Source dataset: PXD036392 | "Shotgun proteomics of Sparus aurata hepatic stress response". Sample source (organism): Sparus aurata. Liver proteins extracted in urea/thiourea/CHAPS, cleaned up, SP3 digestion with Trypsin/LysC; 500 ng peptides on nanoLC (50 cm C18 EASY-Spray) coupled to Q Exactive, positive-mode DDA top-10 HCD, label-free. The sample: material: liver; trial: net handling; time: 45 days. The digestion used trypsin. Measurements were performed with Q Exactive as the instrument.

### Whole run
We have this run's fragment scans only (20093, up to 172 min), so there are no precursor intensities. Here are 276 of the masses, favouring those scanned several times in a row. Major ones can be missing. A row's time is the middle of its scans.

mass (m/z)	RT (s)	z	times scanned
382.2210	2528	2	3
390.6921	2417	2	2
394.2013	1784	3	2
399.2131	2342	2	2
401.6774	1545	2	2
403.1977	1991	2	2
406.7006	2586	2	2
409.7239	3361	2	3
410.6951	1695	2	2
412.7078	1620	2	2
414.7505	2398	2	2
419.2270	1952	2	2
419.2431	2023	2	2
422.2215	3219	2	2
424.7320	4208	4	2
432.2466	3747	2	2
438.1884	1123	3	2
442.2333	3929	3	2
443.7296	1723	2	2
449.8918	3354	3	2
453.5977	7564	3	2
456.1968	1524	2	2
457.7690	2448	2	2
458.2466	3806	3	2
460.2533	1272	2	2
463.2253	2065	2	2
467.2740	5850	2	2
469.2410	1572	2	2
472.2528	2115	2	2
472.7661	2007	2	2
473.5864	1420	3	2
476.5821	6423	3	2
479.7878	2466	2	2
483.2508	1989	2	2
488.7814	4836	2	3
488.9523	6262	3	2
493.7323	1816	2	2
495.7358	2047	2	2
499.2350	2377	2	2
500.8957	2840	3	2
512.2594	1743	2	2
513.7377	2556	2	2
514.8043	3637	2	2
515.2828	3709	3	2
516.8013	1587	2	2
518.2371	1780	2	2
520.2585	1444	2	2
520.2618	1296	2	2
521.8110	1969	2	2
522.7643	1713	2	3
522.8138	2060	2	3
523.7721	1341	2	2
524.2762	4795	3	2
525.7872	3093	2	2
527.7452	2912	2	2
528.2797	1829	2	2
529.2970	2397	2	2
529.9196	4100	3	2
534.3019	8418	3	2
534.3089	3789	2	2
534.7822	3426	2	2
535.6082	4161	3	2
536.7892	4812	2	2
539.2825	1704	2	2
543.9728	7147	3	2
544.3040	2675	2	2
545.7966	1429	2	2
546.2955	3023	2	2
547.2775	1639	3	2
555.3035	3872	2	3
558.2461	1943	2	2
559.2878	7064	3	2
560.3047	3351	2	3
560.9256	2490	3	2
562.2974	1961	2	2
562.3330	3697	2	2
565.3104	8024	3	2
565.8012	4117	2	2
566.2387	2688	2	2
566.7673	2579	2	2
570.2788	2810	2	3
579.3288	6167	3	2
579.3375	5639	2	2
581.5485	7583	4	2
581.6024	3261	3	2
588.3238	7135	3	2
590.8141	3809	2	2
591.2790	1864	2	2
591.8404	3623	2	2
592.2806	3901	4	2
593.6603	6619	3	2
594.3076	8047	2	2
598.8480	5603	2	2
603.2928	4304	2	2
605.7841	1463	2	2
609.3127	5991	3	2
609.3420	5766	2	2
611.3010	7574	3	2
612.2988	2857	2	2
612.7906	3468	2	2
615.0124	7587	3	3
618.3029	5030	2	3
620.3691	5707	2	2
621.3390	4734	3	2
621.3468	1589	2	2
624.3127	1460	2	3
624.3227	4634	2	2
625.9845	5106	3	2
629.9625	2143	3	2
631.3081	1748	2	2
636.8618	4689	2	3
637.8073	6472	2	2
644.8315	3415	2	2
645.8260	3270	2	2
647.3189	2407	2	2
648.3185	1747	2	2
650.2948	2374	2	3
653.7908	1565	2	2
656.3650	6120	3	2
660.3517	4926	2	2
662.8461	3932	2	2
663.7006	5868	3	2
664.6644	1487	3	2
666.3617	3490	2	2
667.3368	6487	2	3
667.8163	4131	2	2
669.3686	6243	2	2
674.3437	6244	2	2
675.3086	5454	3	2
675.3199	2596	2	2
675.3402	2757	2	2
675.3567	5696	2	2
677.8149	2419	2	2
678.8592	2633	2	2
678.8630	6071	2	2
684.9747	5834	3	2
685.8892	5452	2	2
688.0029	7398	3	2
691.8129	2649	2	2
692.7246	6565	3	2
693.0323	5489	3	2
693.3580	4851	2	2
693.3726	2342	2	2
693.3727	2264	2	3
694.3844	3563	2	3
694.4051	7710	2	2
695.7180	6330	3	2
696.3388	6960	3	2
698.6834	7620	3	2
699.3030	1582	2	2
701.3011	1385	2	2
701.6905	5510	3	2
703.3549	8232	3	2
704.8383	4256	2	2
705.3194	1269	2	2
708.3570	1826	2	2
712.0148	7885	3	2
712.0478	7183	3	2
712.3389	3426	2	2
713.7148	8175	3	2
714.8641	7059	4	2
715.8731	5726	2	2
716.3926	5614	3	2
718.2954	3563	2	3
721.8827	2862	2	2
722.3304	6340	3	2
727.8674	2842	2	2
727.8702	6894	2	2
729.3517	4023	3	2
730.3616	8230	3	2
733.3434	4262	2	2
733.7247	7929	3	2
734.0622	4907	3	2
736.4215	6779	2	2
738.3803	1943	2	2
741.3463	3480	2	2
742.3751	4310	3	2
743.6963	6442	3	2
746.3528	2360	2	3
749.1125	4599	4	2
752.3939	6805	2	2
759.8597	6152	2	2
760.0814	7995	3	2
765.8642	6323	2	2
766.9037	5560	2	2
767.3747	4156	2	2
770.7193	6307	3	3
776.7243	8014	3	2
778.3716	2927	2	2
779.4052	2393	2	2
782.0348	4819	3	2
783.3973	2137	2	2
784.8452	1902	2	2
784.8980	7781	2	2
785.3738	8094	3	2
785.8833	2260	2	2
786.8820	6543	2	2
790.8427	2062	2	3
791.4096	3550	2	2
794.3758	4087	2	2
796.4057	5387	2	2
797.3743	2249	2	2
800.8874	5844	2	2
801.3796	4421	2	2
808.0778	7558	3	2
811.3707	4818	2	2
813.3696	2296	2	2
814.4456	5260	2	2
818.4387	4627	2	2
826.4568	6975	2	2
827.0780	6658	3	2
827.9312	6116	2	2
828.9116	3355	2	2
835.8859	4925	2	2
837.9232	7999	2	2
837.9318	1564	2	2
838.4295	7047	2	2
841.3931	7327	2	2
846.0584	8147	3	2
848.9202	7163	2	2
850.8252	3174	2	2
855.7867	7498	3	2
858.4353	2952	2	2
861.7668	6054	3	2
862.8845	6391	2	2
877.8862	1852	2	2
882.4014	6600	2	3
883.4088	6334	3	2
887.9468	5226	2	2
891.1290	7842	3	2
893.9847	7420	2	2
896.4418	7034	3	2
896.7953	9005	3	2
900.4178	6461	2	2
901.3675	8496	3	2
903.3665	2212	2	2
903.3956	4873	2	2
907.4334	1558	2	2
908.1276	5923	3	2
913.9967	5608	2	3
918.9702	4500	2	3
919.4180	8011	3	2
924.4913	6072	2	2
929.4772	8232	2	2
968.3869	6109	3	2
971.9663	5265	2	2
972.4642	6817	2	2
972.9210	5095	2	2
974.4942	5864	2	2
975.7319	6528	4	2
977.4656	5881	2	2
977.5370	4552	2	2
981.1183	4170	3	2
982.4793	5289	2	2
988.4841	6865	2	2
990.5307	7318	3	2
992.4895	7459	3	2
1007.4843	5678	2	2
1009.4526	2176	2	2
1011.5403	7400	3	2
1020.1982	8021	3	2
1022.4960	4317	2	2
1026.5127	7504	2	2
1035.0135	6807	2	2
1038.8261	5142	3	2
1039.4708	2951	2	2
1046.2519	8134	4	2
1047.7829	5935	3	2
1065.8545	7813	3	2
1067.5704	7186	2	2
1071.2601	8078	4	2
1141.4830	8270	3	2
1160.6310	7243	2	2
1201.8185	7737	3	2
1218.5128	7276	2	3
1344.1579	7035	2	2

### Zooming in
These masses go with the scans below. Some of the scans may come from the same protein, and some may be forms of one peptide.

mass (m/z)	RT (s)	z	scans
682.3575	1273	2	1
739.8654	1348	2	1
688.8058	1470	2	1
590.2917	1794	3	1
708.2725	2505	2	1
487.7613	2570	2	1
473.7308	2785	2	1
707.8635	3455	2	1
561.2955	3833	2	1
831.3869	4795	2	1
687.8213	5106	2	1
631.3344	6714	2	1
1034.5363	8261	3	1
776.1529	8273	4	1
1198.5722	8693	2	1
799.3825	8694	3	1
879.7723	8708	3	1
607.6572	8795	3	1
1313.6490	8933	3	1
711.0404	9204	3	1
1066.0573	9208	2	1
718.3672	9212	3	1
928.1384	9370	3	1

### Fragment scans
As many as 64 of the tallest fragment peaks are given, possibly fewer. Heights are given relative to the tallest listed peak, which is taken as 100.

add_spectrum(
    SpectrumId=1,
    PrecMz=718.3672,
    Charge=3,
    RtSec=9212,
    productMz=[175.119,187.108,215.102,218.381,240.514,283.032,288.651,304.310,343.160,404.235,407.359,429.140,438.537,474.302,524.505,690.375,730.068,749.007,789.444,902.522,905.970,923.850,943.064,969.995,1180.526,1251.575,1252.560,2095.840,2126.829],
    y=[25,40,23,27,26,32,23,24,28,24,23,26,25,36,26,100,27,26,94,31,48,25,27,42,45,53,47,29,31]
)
Sequence: DVQMVQSQIEAIVTDLVSR and a sodium ion in place of a proton (+21.982 Da), position not fixed by the fragments
Assignment confidence: uncertain, 40%
Peak labels: 175.119 = y1, 474.302 = y4, 690.375 = y6, 789.444 = y7, 902.522 = y8, 905.970 = y16^2+, 969.995 = y17^2+, 215.102 = b2, 343.160 = b3, 1180.526 = b10, 1251.575 = b11, 187.108 = a2

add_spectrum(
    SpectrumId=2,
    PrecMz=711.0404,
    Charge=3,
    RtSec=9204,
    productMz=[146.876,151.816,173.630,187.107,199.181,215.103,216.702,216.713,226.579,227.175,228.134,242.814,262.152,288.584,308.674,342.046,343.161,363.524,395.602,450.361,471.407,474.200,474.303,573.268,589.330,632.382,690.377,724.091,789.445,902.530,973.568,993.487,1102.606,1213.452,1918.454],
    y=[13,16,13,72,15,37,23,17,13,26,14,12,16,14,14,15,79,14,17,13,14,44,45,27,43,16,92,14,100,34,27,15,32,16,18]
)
Sequence: DVQMVQSQIEAIVTDLVSR
Assignment confidence: secure, 99%
Peak labels: 262.152 = y2, 474.303 = y4, 589.330 = y5, 690.377 = y6, 789.445 = y7, 902.530 = y8, 973.568 = y9, 1102.606 = y10, 215.103 = b2, 343.161 = b3, 474.200 = b4, 573.268 = b5, 187.107 = a2, 228.134 = internal VQ

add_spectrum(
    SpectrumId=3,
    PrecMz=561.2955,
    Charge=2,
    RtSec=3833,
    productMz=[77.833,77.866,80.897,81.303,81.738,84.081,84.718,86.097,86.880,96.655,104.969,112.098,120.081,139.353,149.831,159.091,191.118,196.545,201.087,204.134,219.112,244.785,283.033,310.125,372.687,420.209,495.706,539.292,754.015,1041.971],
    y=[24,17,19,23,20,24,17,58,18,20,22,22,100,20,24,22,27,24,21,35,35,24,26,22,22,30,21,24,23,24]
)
Sequence: FAEQLLSEGK
Assignment confidence: probable, 90%
Peak labels: 204.134 = y2, 420.209 = y4, 219.112 = b2, 191.118 = a2, 84.081 = imm K-NH3, 86.097 = imm L/I, 120.081 = imm F

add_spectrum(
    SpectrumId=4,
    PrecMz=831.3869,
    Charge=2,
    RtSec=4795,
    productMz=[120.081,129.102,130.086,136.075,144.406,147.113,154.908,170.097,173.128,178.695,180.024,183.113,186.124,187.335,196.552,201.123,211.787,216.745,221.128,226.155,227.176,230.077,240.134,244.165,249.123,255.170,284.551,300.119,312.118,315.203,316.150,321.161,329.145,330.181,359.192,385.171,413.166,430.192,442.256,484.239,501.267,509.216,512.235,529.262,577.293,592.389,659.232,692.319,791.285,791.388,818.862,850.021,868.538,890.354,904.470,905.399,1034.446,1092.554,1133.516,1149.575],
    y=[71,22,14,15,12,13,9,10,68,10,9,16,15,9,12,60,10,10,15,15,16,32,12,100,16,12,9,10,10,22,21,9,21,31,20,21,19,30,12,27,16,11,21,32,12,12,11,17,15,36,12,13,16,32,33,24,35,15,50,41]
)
Sequence: SLDNVVEDNMSVDPK
Assignment confidence: secure, 99%
Peak labels: 147.113 = y1, 244.165 = y2, 359.192 = y3, 905.399 = y8, 1034.446 = y9, 1133.516 = y10, 201.123 = b2, 316.150 = b3, 430.192 = b4, 529.262 = b5, 129.102 = y1-H2O, 130.086 = y1-NH3, 226.155 = y2-H2O, 509.216 = y9-NH3^2+, 183.113 = b2-H2O, 413.166 = b4-NH3, 512.235 = b5-NH3, 173.128 = a2, 501.267 = a5, 230.077 = internal DN, 329.145 = internal DNV

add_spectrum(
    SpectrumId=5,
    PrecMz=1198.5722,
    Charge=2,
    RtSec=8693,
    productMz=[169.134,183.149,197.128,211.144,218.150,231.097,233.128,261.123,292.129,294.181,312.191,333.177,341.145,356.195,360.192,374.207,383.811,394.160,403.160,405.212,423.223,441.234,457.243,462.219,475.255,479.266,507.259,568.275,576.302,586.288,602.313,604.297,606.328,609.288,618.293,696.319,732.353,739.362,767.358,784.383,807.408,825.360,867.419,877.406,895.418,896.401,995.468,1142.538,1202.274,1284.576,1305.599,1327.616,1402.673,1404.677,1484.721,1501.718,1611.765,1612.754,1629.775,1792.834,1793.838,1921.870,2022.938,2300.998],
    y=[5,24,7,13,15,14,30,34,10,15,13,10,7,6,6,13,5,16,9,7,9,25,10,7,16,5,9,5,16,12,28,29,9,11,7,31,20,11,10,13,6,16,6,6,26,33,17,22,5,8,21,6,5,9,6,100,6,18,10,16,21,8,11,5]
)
Sequence: YPITEYQPVYFVAESFEDAK
Assignment confidence: secure, 99%
Peak labels: 218.150 = y2, 333.177 = y3, 462.219 = y4, 609.288 = y5, 696.319 = y6, 825.360 = y7, 896.401 = y8, 995.468 = y9, 1142.538 = y10, 1305.599 = y11, 1404.677 = y12, 1501.718 = y13, 1629.775 = y14, 1792.834 = y15, 1921.870 = y16, 2022.938 = y17, 261.123 = b2, 374.207 = b3, 475.255 = b4, 604.297 = b5, 767.358 = b6, 895.418 = b7, 1611.765 = y14-H2O, 1612.754 = y14-NH3, 356.195 = b3-H2O, 457.243 = b4-H2O, 586.288 = b5-H2O, 877.406 = b7-H2O, 233.128 = a2, 576.302 = a5, 739.362 = a6, 867.419 = a7, 169.134 = internal PV-CO, 183.149 = internal PI-CO, 197.128 = internal PV, 211.144 = internal PI, 231.097 = internal TE, 292.129 = internal YQ, 294.181 = internal PIT-H2O, 312.191 = internal PIT, 360.192 = internal PVY, 394.160 = internal TEY, 441.234 = internal PITE, 507.259 = internal PVYF, 606.328 = internal PVYFV, 732.353 = internal PITEYQ, 1793.838 = y15 M+1

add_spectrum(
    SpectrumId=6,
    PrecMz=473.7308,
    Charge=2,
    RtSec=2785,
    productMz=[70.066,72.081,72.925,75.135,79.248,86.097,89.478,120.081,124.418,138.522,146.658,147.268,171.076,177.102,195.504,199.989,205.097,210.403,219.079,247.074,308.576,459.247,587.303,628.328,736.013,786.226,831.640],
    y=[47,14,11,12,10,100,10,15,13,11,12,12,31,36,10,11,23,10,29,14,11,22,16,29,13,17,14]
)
Sequence: DMLQFHR
Assignment confidence: secure, 98%
Peak labels: 459.247 = y3, 587.303 = y4, 247.074 = b2, 219.079 = a2, 86.097 = imm L/I, 120.081 = imm F

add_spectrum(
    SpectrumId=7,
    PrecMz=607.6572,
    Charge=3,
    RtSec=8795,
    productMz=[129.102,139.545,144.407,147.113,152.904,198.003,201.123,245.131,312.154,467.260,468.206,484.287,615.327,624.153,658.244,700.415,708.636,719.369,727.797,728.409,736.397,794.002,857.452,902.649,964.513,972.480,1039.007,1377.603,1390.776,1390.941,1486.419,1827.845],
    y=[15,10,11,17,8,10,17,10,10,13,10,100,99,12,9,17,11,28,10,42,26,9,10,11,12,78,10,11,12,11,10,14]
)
Sequence: RLVDMLEDIQNSLFK
Assignment confidence: secure, 99%
Peak labels: 147.113 = y1, 736.397 = y6, 964.513 = y8, 484.287 = b4, 615.327 = b5, 728.409 = b6, 857.452 = b7, 972.480 = b8, 129.102 = y1-H2O, 719.369 = y6-NH3, 467.260 = b4-NH3, 700.415 = a6, 201.123 = internal SL, 245.131 = internal ML

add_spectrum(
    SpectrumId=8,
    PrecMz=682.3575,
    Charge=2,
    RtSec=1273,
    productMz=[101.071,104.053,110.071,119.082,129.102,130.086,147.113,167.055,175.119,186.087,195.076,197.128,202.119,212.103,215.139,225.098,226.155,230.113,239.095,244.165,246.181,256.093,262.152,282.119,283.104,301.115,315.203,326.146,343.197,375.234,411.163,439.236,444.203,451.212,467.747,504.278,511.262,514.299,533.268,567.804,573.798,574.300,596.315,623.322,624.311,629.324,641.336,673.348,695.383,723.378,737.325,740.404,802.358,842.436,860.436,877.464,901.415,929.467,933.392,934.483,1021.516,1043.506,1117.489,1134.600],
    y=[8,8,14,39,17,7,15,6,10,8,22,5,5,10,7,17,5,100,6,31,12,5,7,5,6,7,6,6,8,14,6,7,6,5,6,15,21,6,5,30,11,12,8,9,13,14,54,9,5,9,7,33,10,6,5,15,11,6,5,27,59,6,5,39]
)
Sequence: TQISGHVHELSR
Assignment confidence: secure, 99%
Peak labels: 175.119 = y1, 262.152 = y2, 375.234 = y3, 504.278 = y4, 641.336 = y5, 740.404 = y6, 877.464 = y7, 439.236 = y7^2+, 934.483 = y8, 467.747 = y8^2+, 1021.516 = y9, 511.262 = y9^2+, 1134.600 = y10, 567.804 = y10^2+, 230.113 = b2, 343.197 = b3, 624.311 = b6, 723.378 = b7, 860.436 = b8, 623.322 = y5-H2O, 212.103 = b2-H2O, 202.119 = a2, 315.203 = a3, 596.315 = a6, 695.383 = a7, 673.348 = precursor-H2O^2+, 282.119 = internal SGH, 101.071 = imm Q, 110.071 = imm H
Likely also present: SHTGGSMDGTANSNVDQAAPK [z=3] - 147.113 = y1, 225.098 = b2, 244.165 = y2, 326.146 = b3, 514.299 = y5, 629.324 = y6, 842.436 = y8, 929.467 = y9, 1043.506 = y10

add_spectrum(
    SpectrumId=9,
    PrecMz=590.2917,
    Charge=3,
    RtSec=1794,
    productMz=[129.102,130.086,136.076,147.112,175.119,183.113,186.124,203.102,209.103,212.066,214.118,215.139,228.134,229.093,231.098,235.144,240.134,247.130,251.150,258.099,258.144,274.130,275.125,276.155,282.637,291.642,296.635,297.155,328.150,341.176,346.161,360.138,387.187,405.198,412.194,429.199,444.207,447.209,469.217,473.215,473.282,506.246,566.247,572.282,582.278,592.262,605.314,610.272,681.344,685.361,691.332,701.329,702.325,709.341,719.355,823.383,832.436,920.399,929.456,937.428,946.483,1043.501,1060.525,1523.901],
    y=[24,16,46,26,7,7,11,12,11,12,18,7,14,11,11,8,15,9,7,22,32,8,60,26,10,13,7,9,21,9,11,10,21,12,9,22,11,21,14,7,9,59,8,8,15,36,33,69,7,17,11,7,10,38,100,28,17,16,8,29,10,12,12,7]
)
Sequence: HHATYVNNLNVTEEK
Assignment confidence: secure, 99%
Peak labels: 147.112 = y1, 276.155 = y2, 405.198 = y3, 203.102 = y3^2+, 506.246 = y4, 605.314 = y5, 719.355 = y6, 832.436 = y7, 946.483 = y8, 1060.525 = y9, 275.125 = b2, 346.161 = b3, 447.209 = b4, 610.272 = b5, 709.341 = b6, 823.383 = b7, 412.194 = b7^2+, 937.428 = b8, 469.217 = b8^2+, 129.102 = y1-H2O, 130.086 = y1-NH3, 258.144 = y2-H2O, 387.187 = y3-H2O, 702.325 = y6-NH3, 929.456 = y8-NH3, 1043.501 = y9-NH3, 328.150 = b3-H2O, 429.199 = b4-H2O, 592.262 = b5-H2O, 296.635 = b5-H2O^2+, 691.332 = b6-H2O, 920.399 = b8-NH3, 247.130 = a2, 582.278 = a5, 681.344 = a6, 186.124 = internal VN-CO, 209.103 = internal HA, 214.118 = internal VN, 228.134 = internal NL, 229.093 = internal NN, 231.098 = internal TE, 360.138 = internal TEE, 444.207 = internal NVTE, 473.215 = internal HATY, 136.076 = imm Y

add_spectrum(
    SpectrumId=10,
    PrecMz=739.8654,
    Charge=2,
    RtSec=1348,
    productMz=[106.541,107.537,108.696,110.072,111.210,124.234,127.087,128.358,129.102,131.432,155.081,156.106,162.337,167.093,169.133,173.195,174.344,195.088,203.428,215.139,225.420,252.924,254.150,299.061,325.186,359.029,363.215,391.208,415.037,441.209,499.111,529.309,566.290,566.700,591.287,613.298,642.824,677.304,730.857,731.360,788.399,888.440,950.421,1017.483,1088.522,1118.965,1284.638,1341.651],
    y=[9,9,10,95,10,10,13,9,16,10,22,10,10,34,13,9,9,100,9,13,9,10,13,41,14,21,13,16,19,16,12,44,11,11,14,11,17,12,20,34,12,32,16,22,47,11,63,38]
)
Sequence: HGPVAETEEPVTGR
Assignment confidence: probable, 90%
Peak labels: 529.309 = y5, 888.440 = y8, 1017.483 = y9, 1088.522 = y10, 1284.638 = y12, 642.824 = y12^2+, 1341.651 = y13, 195.088 = b2, 391.208 = b4, 591.287 = b6, 950.421 = b9, 167.093 = a2, 363.215 = a4, 730.857 = precursor-H2O^2+, 127.087 = internal GP-CO, 155.081 = internal GP, 254.150 = internal GPV, 325.186 = internal GPVA, 110.072 = imm H, 731.360 = precursor-H2O^2+ M+1

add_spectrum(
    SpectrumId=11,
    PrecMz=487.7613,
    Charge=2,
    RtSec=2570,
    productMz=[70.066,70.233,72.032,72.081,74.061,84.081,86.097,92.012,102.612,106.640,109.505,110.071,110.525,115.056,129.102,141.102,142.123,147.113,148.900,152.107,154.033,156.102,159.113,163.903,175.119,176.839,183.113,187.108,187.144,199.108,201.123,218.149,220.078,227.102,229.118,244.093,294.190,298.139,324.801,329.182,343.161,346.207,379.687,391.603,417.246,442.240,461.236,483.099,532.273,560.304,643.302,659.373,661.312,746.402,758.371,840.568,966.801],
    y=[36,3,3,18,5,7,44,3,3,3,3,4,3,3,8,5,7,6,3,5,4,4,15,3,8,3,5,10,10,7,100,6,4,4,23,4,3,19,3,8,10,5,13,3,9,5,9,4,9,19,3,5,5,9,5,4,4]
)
Sequence: DLSVVDQAK
Assignment confidence: secure, 99%
Peak labels: 147.113 = y1, 218.149 = y2, 346.207 = y3, 461.236 = y4, 560.304 = y5, 659.373 = y6, 746.402 = y7, 229.118 = b2, 129.102 = y1-H2O, 329.182 = y3-NH3, 298.139 = b3-H2O, 201.123 = a2, 159.113 = internal SV-CO, 187.108 = internal SV, 244.093 = internal DQ, 343.161 = internal VDQ, 72.081 = imm V, 84.081 = imm K-NH3, 86.097 = imm L/I

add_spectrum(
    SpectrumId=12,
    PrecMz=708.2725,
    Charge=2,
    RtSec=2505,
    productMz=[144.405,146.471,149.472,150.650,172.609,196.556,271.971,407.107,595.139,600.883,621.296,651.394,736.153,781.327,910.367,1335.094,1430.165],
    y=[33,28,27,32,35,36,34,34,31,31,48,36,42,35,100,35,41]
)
Sequence: MDC[Carbamidomethyl]VEC[Carbamidomethyl]PEGYR
Assignment confidence: probable, 90%
Peak labels: 621.296 = y5, 781.327 = y6, 910.367 = y7, 407.107 = b3

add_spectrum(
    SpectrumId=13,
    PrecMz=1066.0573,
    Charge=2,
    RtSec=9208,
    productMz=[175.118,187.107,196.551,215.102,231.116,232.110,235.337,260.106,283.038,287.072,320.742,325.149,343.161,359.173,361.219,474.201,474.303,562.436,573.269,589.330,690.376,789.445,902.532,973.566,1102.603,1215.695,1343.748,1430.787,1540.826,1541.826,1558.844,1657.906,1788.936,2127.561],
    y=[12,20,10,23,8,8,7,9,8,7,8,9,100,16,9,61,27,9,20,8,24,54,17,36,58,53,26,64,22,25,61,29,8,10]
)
The same neutral mass as scan 2, at another charge and at about the same time. The peaks in common include that scan's b5, y4, y5, y6, y7, y8, y9 and y10.
Sequence: DVQMVQSQIEAIVTDLVSR
Assignment confidence: secure, 99%
Peak labels: 175.118 = y1, 361.219 = y3, 474.303 = y4, 589.330 = y5, 690.376 = y6, 789.445 = y7, 902.532 = y8, 973.566 = y9, 1102.603 = y10, 1215.695 = y11, 1343.748 = y12, 1430.787 = y13, 1558.844 = y14, 1657.906 = y15, 1788.936 = y16, 215.102 = b2, 343.161 = b3, 474.201 = b4, 573.269 = b5, 1540.826 = y14-H2O, 1541.826 = y14-NH3, 325.149 = b3-H2O, 187.107 = a2, 231.116 = internal MV, 232.110 = internal QM-CO, 260.106 = internal QM, 359.173 = internal VQM

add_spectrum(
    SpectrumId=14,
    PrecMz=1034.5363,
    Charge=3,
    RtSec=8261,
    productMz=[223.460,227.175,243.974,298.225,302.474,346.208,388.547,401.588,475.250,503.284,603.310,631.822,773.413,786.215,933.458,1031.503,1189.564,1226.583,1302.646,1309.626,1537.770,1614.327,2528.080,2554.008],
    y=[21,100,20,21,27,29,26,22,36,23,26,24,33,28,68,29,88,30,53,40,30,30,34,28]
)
Sequence: IIFPTADDKDQELITVIGTEEAVQEAQK
Assignment confidence: probable, 90%
Peak labels: 346.208 = y3, 475.250 = y4, 603.310 = y5, 773.413 = y7, 1031.503 = y9, 1189.564 = y11, 1302.646 = y12, 227.175 = b2

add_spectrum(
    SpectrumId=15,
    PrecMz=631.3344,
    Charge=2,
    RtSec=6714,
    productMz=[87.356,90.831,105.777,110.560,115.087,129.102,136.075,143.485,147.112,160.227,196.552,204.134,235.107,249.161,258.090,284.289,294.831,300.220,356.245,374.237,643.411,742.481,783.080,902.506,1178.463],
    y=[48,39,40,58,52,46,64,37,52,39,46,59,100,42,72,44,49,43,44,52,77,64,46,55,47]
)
Sequence: DFPC[Carbamidomethyl]VAVVGLGK
Assignment confidence: secure, 99%
Peak labels: 147.112 = y1, 204.134 = y2, 374.237 = y4, 643.411 = y7, 742.481 = y8, 902.506 = y9, 129.102 = y1-H2O, 235.107 = a2

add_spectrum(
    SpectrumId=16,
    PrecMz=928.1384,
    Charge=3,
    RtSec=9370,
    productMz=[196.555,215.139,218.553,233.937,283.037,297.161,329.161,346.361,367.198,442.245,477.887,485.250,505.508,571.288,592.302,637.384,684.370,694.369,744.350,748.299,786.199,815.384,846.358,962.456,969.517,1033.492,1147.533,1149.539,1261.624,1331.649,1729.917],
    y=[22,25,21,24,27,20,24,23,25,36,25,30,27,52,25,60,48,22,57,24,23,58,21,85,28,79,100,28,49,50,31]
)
Sequence: EIAAWLAENGPISVALNAFAMQFYR
Assignment confidence: probable, 90%
Peak labels: 485.250 = y3, 744.350 = y5, 815.384 = y6, 962.456 = y7, 1033.492 = y8, 1147.533 = y9, 1331.649 = y11, 571.288 = b5, 684.370 = b6, 1261.624 = y23-H2O^2+, 367.198 = b4-H2O, 215.139 = a2, 329.161 = internal AAW, 442.245 = internal IAAW

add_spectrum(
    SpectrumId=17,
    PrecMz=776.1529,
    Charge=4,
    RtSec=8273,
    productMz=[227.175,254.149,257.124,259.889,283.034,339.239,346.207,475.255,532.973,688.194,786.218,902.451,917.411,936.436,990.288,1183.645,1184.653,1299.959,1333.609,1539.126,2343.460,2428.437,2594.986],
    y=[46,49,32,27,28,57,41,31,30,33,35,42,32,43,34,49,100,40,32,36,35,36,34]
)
The same neutral mass as scan 14, in a different charge state and at about the same time. Shared peaks include that scan's b2, y3 and y4.
Sequence: IIFPTADDKDQELITVIGTEEAVQEAQK
Assignment confidence: uncertain, 60%
Peak labels: 346.207 = y3, 475.255 = y4, 902.451 = y8, 227.175 = b2

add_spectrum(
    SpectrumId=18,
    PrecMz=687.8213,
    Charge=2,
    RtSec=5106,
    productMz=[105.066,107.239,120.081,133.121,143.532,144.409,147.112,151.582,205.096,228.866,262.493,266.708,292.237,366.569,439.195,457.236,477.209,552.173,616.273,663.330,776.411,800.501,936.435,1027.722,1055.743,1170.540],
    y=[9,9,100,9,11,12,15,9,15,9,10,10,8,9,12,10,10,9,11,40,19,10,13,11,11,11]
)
Sequence: FGFSC[Carbamidomethyl]LGGTDSVK
Assignment confidence: probable, 90%
Peak labels: 147.112 = y1, 663.330 = y7, 776.411 = y8, 936.435 = y9, 1170.540 = y11, 205.096 = b2, 439.195 = b4, 120.081 = imm F

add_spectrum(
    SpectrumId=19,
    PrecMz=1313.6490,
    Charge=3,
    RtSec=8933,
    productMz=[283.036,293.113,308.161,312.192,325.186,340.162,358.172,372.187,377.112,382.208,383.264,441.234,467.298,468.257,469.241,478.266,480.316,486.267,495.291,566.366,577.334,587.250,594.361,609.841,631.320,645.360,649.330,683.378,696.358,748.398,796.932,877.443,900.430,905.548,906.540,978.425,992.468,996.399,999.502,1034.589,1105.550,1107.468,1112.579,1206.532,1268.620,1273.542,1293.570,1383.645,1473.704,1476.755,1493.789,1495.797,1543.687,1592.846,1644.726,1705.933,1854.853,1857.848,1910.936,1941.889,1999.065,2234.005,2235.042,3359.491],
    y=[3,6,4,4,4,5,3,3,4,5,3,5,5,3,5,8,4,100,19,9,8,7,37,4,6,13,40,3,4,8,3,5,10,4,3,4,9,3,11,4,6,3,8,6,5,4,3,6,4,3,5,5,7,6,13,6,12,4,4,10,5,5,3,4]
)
Sequence: NPLGLVPTLETTAGEVIYESPITC[Carbamidomethyl]DYLDEVYPQNK
Assignment confidence: secure, 99%
Peak labels: 486.267 = y4, 649.330 = y5, 748.398 = y6, 877.443 = y7, 992.468 = y8, 1105.550 = y9, 1268.620 = y10, 1383.645 = y11, 1543.687 = y12, 1644.726 = y13, 1854.853 = y15, 1941.889 = y16, 2234.005 = y18, 325.186 = b3, 382.208 = b4, 495.291 = b5, 594.361 = b6, 905.548 = b9, 1034.589 = b10, 1493.789 = b15, 1592.846 = b16, 1705.933 = b17, 372.187 = y3-NH3, 468.257 = y4-H2O, 469.241 = y4-NH3, 308.161 = b3-NH3, 478.266 = b5-NH3, 577.334 = b6-NH3, 1476.755 = b15-NH3, 467.298 = a5, 566.366 = a6, 293.113 = internal YE, 312.192 = internal PTL, 340.162 = internal PQN, 377.112 = internal TC[Carbamidomethyl]D, 383.264 = internal LGLV, 441.234 = internal PTLE, 480.316 = internal PLGLV, 587.250 = internal PITC[Carbamidomethyl]D

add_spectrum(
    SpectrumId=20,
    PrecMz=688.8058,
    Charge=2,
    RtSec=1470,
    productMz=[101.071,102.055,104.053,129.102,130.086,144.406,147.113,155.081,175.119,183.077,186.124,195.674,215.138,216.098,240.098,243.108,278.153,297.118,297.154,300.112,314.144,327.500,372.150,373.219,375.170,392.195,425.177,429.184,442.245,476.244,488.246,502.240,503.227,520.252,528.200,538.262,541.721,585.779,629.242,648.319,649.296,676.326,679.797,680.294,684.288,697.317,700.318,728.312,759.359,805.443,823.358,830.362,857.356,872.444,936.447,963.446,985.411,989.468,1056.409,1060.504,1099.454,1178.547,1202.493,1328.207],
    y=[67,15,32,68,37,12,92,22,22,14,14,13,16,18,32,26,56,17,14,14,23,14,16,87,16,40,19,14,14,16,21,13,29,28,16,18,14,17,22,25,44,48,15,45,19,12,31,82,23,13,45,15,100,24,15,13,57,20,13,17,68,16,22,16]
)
Sequence: C[Pyro-carbamidomethyl]RNNTVEQNMK
Assignment confidence: favoured, 75%
Peak labels: 147.113 = y1, 278.153 = y2, 392.195 = y3, 520.252 = y4, 649.296 = y5, 963.446 = y8, 300.112 = b2, 528.200 = b4, 629.242 = b5, 728.312 = b6, 857.356 = b7, 429.184 = b7^2+, 985.411 = b8, 1099.454 = b9, 129.102 = y1-H2O, 130.086 = y1-NH3, 375.170 = y3-NH3, 502.240 = y4-H2O, 503.227 = y4-NH3, 541.721 = b9-NH3^2+, 700.318 = a6, 679.797 = precursor-H2O^2+, 680.294 = precursor-NH3^2+, 216.098 = internal NT, 243.108 = internal QN, 372.150 = internal EQN, 101.071 = imm Q, 102.055 = imm E, 104.053 = imm M

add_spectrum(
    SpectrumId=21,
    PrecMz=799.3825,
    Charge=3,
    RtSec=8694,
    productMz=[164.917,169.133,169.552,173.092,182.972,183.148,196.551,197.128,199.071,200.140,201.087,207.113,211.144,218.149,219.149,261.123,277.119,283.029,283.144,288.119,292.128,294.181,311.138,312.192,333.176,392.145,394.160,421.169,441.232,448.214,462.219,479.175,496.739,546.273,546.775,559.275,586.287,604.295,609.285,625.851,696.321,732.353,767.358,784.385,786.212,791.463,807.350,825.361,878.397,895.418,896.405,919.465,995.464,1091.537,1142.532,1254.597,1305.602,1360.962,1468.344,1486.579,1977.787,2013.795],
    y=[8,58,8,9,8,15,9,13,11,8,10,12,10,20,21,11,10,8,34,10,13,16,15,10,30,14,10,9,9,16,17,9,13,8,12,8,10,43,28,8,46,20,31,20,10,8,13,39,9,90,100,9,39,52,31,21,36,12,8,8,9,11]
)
The same neutral mass as scan 5, at another charge and at about the same time. The peaks in common include scan 5's y4, y5, y6, y7, y8, y9, y10 and y11.
Sequence: YPITEYQPVYFVAESFEDAK
Assignment confidence: secure, 98%
Peak labels: 218.149 = y2, 333.176 = y3, 462.219 = y4, 609.285 = y5, 696.321 = y6, 825.361 = y7, 896.405 = y8, 995.464 = y9, 1142.532 = y10, 1305.602 = y11, 261.123 = b2, 604.295 = b5, 767.358 = b6, 895.418 = b7, 1091.537 = b9, 1254.597 = b10, 200.140 = y2-H2O, 807.350 = y7-H2O, 586.287 = b5-H2O, 878.397 = b7-NH3, 169.133 = internal PV-CO, 173.092 = internal AE-CO, 183.148 = internal PI-CO, 197.128 = internal PV, 201.087 = internal AE, 211.144 = internal PI, 277.119 = internal FE, 283.144 = internal YF-CO, 288.119 = internal AES, 292.128 = internal YQ, 294.181 = internal PIT-H2O, 311.138 = internal YF, 312.192 = internal PIT, 392.145 = internal FED, 394.160 = internal TEY, 421.169 = internal EYQ, 441.232 = internal PITE, 479.175 = internal SFED, 732.353 = internal PITEYQ

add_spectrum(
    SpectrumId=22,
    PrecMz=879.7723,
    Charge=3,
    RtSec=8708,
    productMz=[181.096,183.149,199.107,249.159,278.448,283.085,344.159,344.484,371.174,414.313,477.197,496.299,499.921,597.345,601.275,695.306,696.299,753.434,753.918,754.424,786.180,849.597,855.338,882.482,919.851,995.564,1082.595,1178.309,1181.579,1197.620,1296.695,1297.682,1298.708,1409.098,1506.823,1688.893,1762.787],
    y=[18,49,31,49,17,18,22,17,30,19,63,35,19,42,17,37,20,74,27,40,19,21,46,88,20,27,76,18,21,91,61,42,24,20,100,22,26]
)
Sequence: IYPTYDFAC[Carbamidomethyl]PIVDSLEGVTHALR
Assignment confidence: probable, 90%
Peak labels: 496.299 = y4, 597.345 = y5, 753.434 = y7, 882.482 = y8, 995.564 = y9, 1082.595 = y10, 1197.620 = y11, 1296.695 = y12, 1506.823 = y14, 753.918 = y14^2+, 249.159 = a2, 181.096 = internal PT-H2O, 199.107 = internal PT, 371.174 = internal C[Carbamidomethyl]PI, 477.197 = internal PTYD, 695.306 = internal PTYDFA, 754.424 = y14^2+ M+1

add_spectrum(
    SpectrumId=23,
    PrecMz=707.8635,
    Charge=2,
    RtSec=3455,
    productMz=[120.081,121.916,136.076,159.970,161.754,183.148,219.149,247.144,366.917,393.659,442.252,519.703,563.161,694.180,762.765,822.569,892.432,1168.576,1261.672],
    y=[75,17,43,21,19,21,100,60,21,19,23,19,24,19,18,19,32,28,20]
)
Sequence: VFIYSSGSVEAQK
Assignment confidence: uncertain, 50%
Peak labels: 892.432 = y9, 1168.576 = y11, 247.144 = b2, 219.149 = a2, 120.081 = imm F, 136.076 = imm Y

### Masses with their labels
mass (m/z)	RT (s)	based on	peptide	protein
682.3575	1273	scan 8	TQISGHVHELSR	PAH
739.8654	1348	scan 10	HGPVAETEEPVTGR	PAH
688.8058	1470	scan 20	C[Pyro-carbamidomethyl]RNNTVEQNMK (uncertain)	EPRS1, if the peptide is right
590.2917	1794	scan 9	HHATYVNNLNVTEEK	Mn-SOD
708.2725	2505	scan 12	MDC[Carbamidomethyl]VEC[Carbamidomethyl]PEGYR	flna
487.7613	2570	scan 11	DLSVVDQAK	ENO1
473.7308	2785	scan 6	DMLQFHR	GMPPB
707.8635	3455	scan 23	VFIYSSGSVEAQK (uncertain)	ENOPH1, if the peptide is right
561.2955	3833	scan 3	FAEQLLSEGK	EPRS1
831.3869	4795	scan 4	SLDNVVEDNMSVDPK	HDLBP
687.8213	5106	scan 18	FGFSC[Carbamidomethyl]LGGTDSVK	ptges3b
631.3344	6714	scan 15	DFPC[Carbamidomethyl]VAVVGLGK	LAP3
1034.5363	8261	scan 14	IIFPTADDKDQELITVIGTEEAVQEAQK	HDLBP
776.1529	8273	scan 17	IIFPTADDKDQELITVIGTEEAVQEAQK (uncertain)	HDLBP, if the peptide is right
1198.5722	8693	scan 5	YPITEYQPVYFVAESFEDAK	PAH
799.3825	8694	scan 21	YPITEYQPVYFVAESFEDAK	PAH
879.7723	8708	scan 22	IYPTYDFAC[Carbamidomethyl]PIVDSLEGVTHALR	EPRS1
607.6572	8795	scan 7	RLVDMLEDIQNSLFK	EPRS1
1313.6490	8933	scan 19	NPLGLVPTLETTAGEVIYESPITC[Carbamidomethyl]DYLDEVYPQNK	GSTO1
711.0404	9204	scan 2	DVQMVQSQIEAIVTDLVSR	HDLBP
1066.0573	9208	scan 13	DVQMVQSQIEAIVTDLVSR	HDLBP
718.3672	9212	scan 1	DVQMVQSQIEAIVTDLVSR and a sodium ion in place of a proton (+21.982 Da), position not fixed by the fragments (only a guess)	HDLBP, if the peptide is right
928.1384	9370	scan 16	EIAAWLAENGPISVALNAFAMQFYR	ctsf

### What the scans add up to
- Scans 2, 4, 13 and 14: 3 peptides of Vigilin (HDLBP, A0A671VJ82). These scans cover residues 420-438, 765-792 and 800-814 of its 1274 residues. Scans 1 and 17 may belong here too.
- Scans 3, 7 and 22: 3 peptides of Bifunctional glutamate/proline--tRNA ligase (EPRS1, A0A671YUF6). These scans cover residues 277-286, 371-393 and 1563-1577 of its 1675 residues. Scan 20 may belong here too.
- Scans 5, 8, 10 and 21: 3 peptides of Phenylalanine-4-hydroxylase (PAH, A0A671WT04). These scans cover residues 12-25, 109-120 and 386-405 of its 467 residues.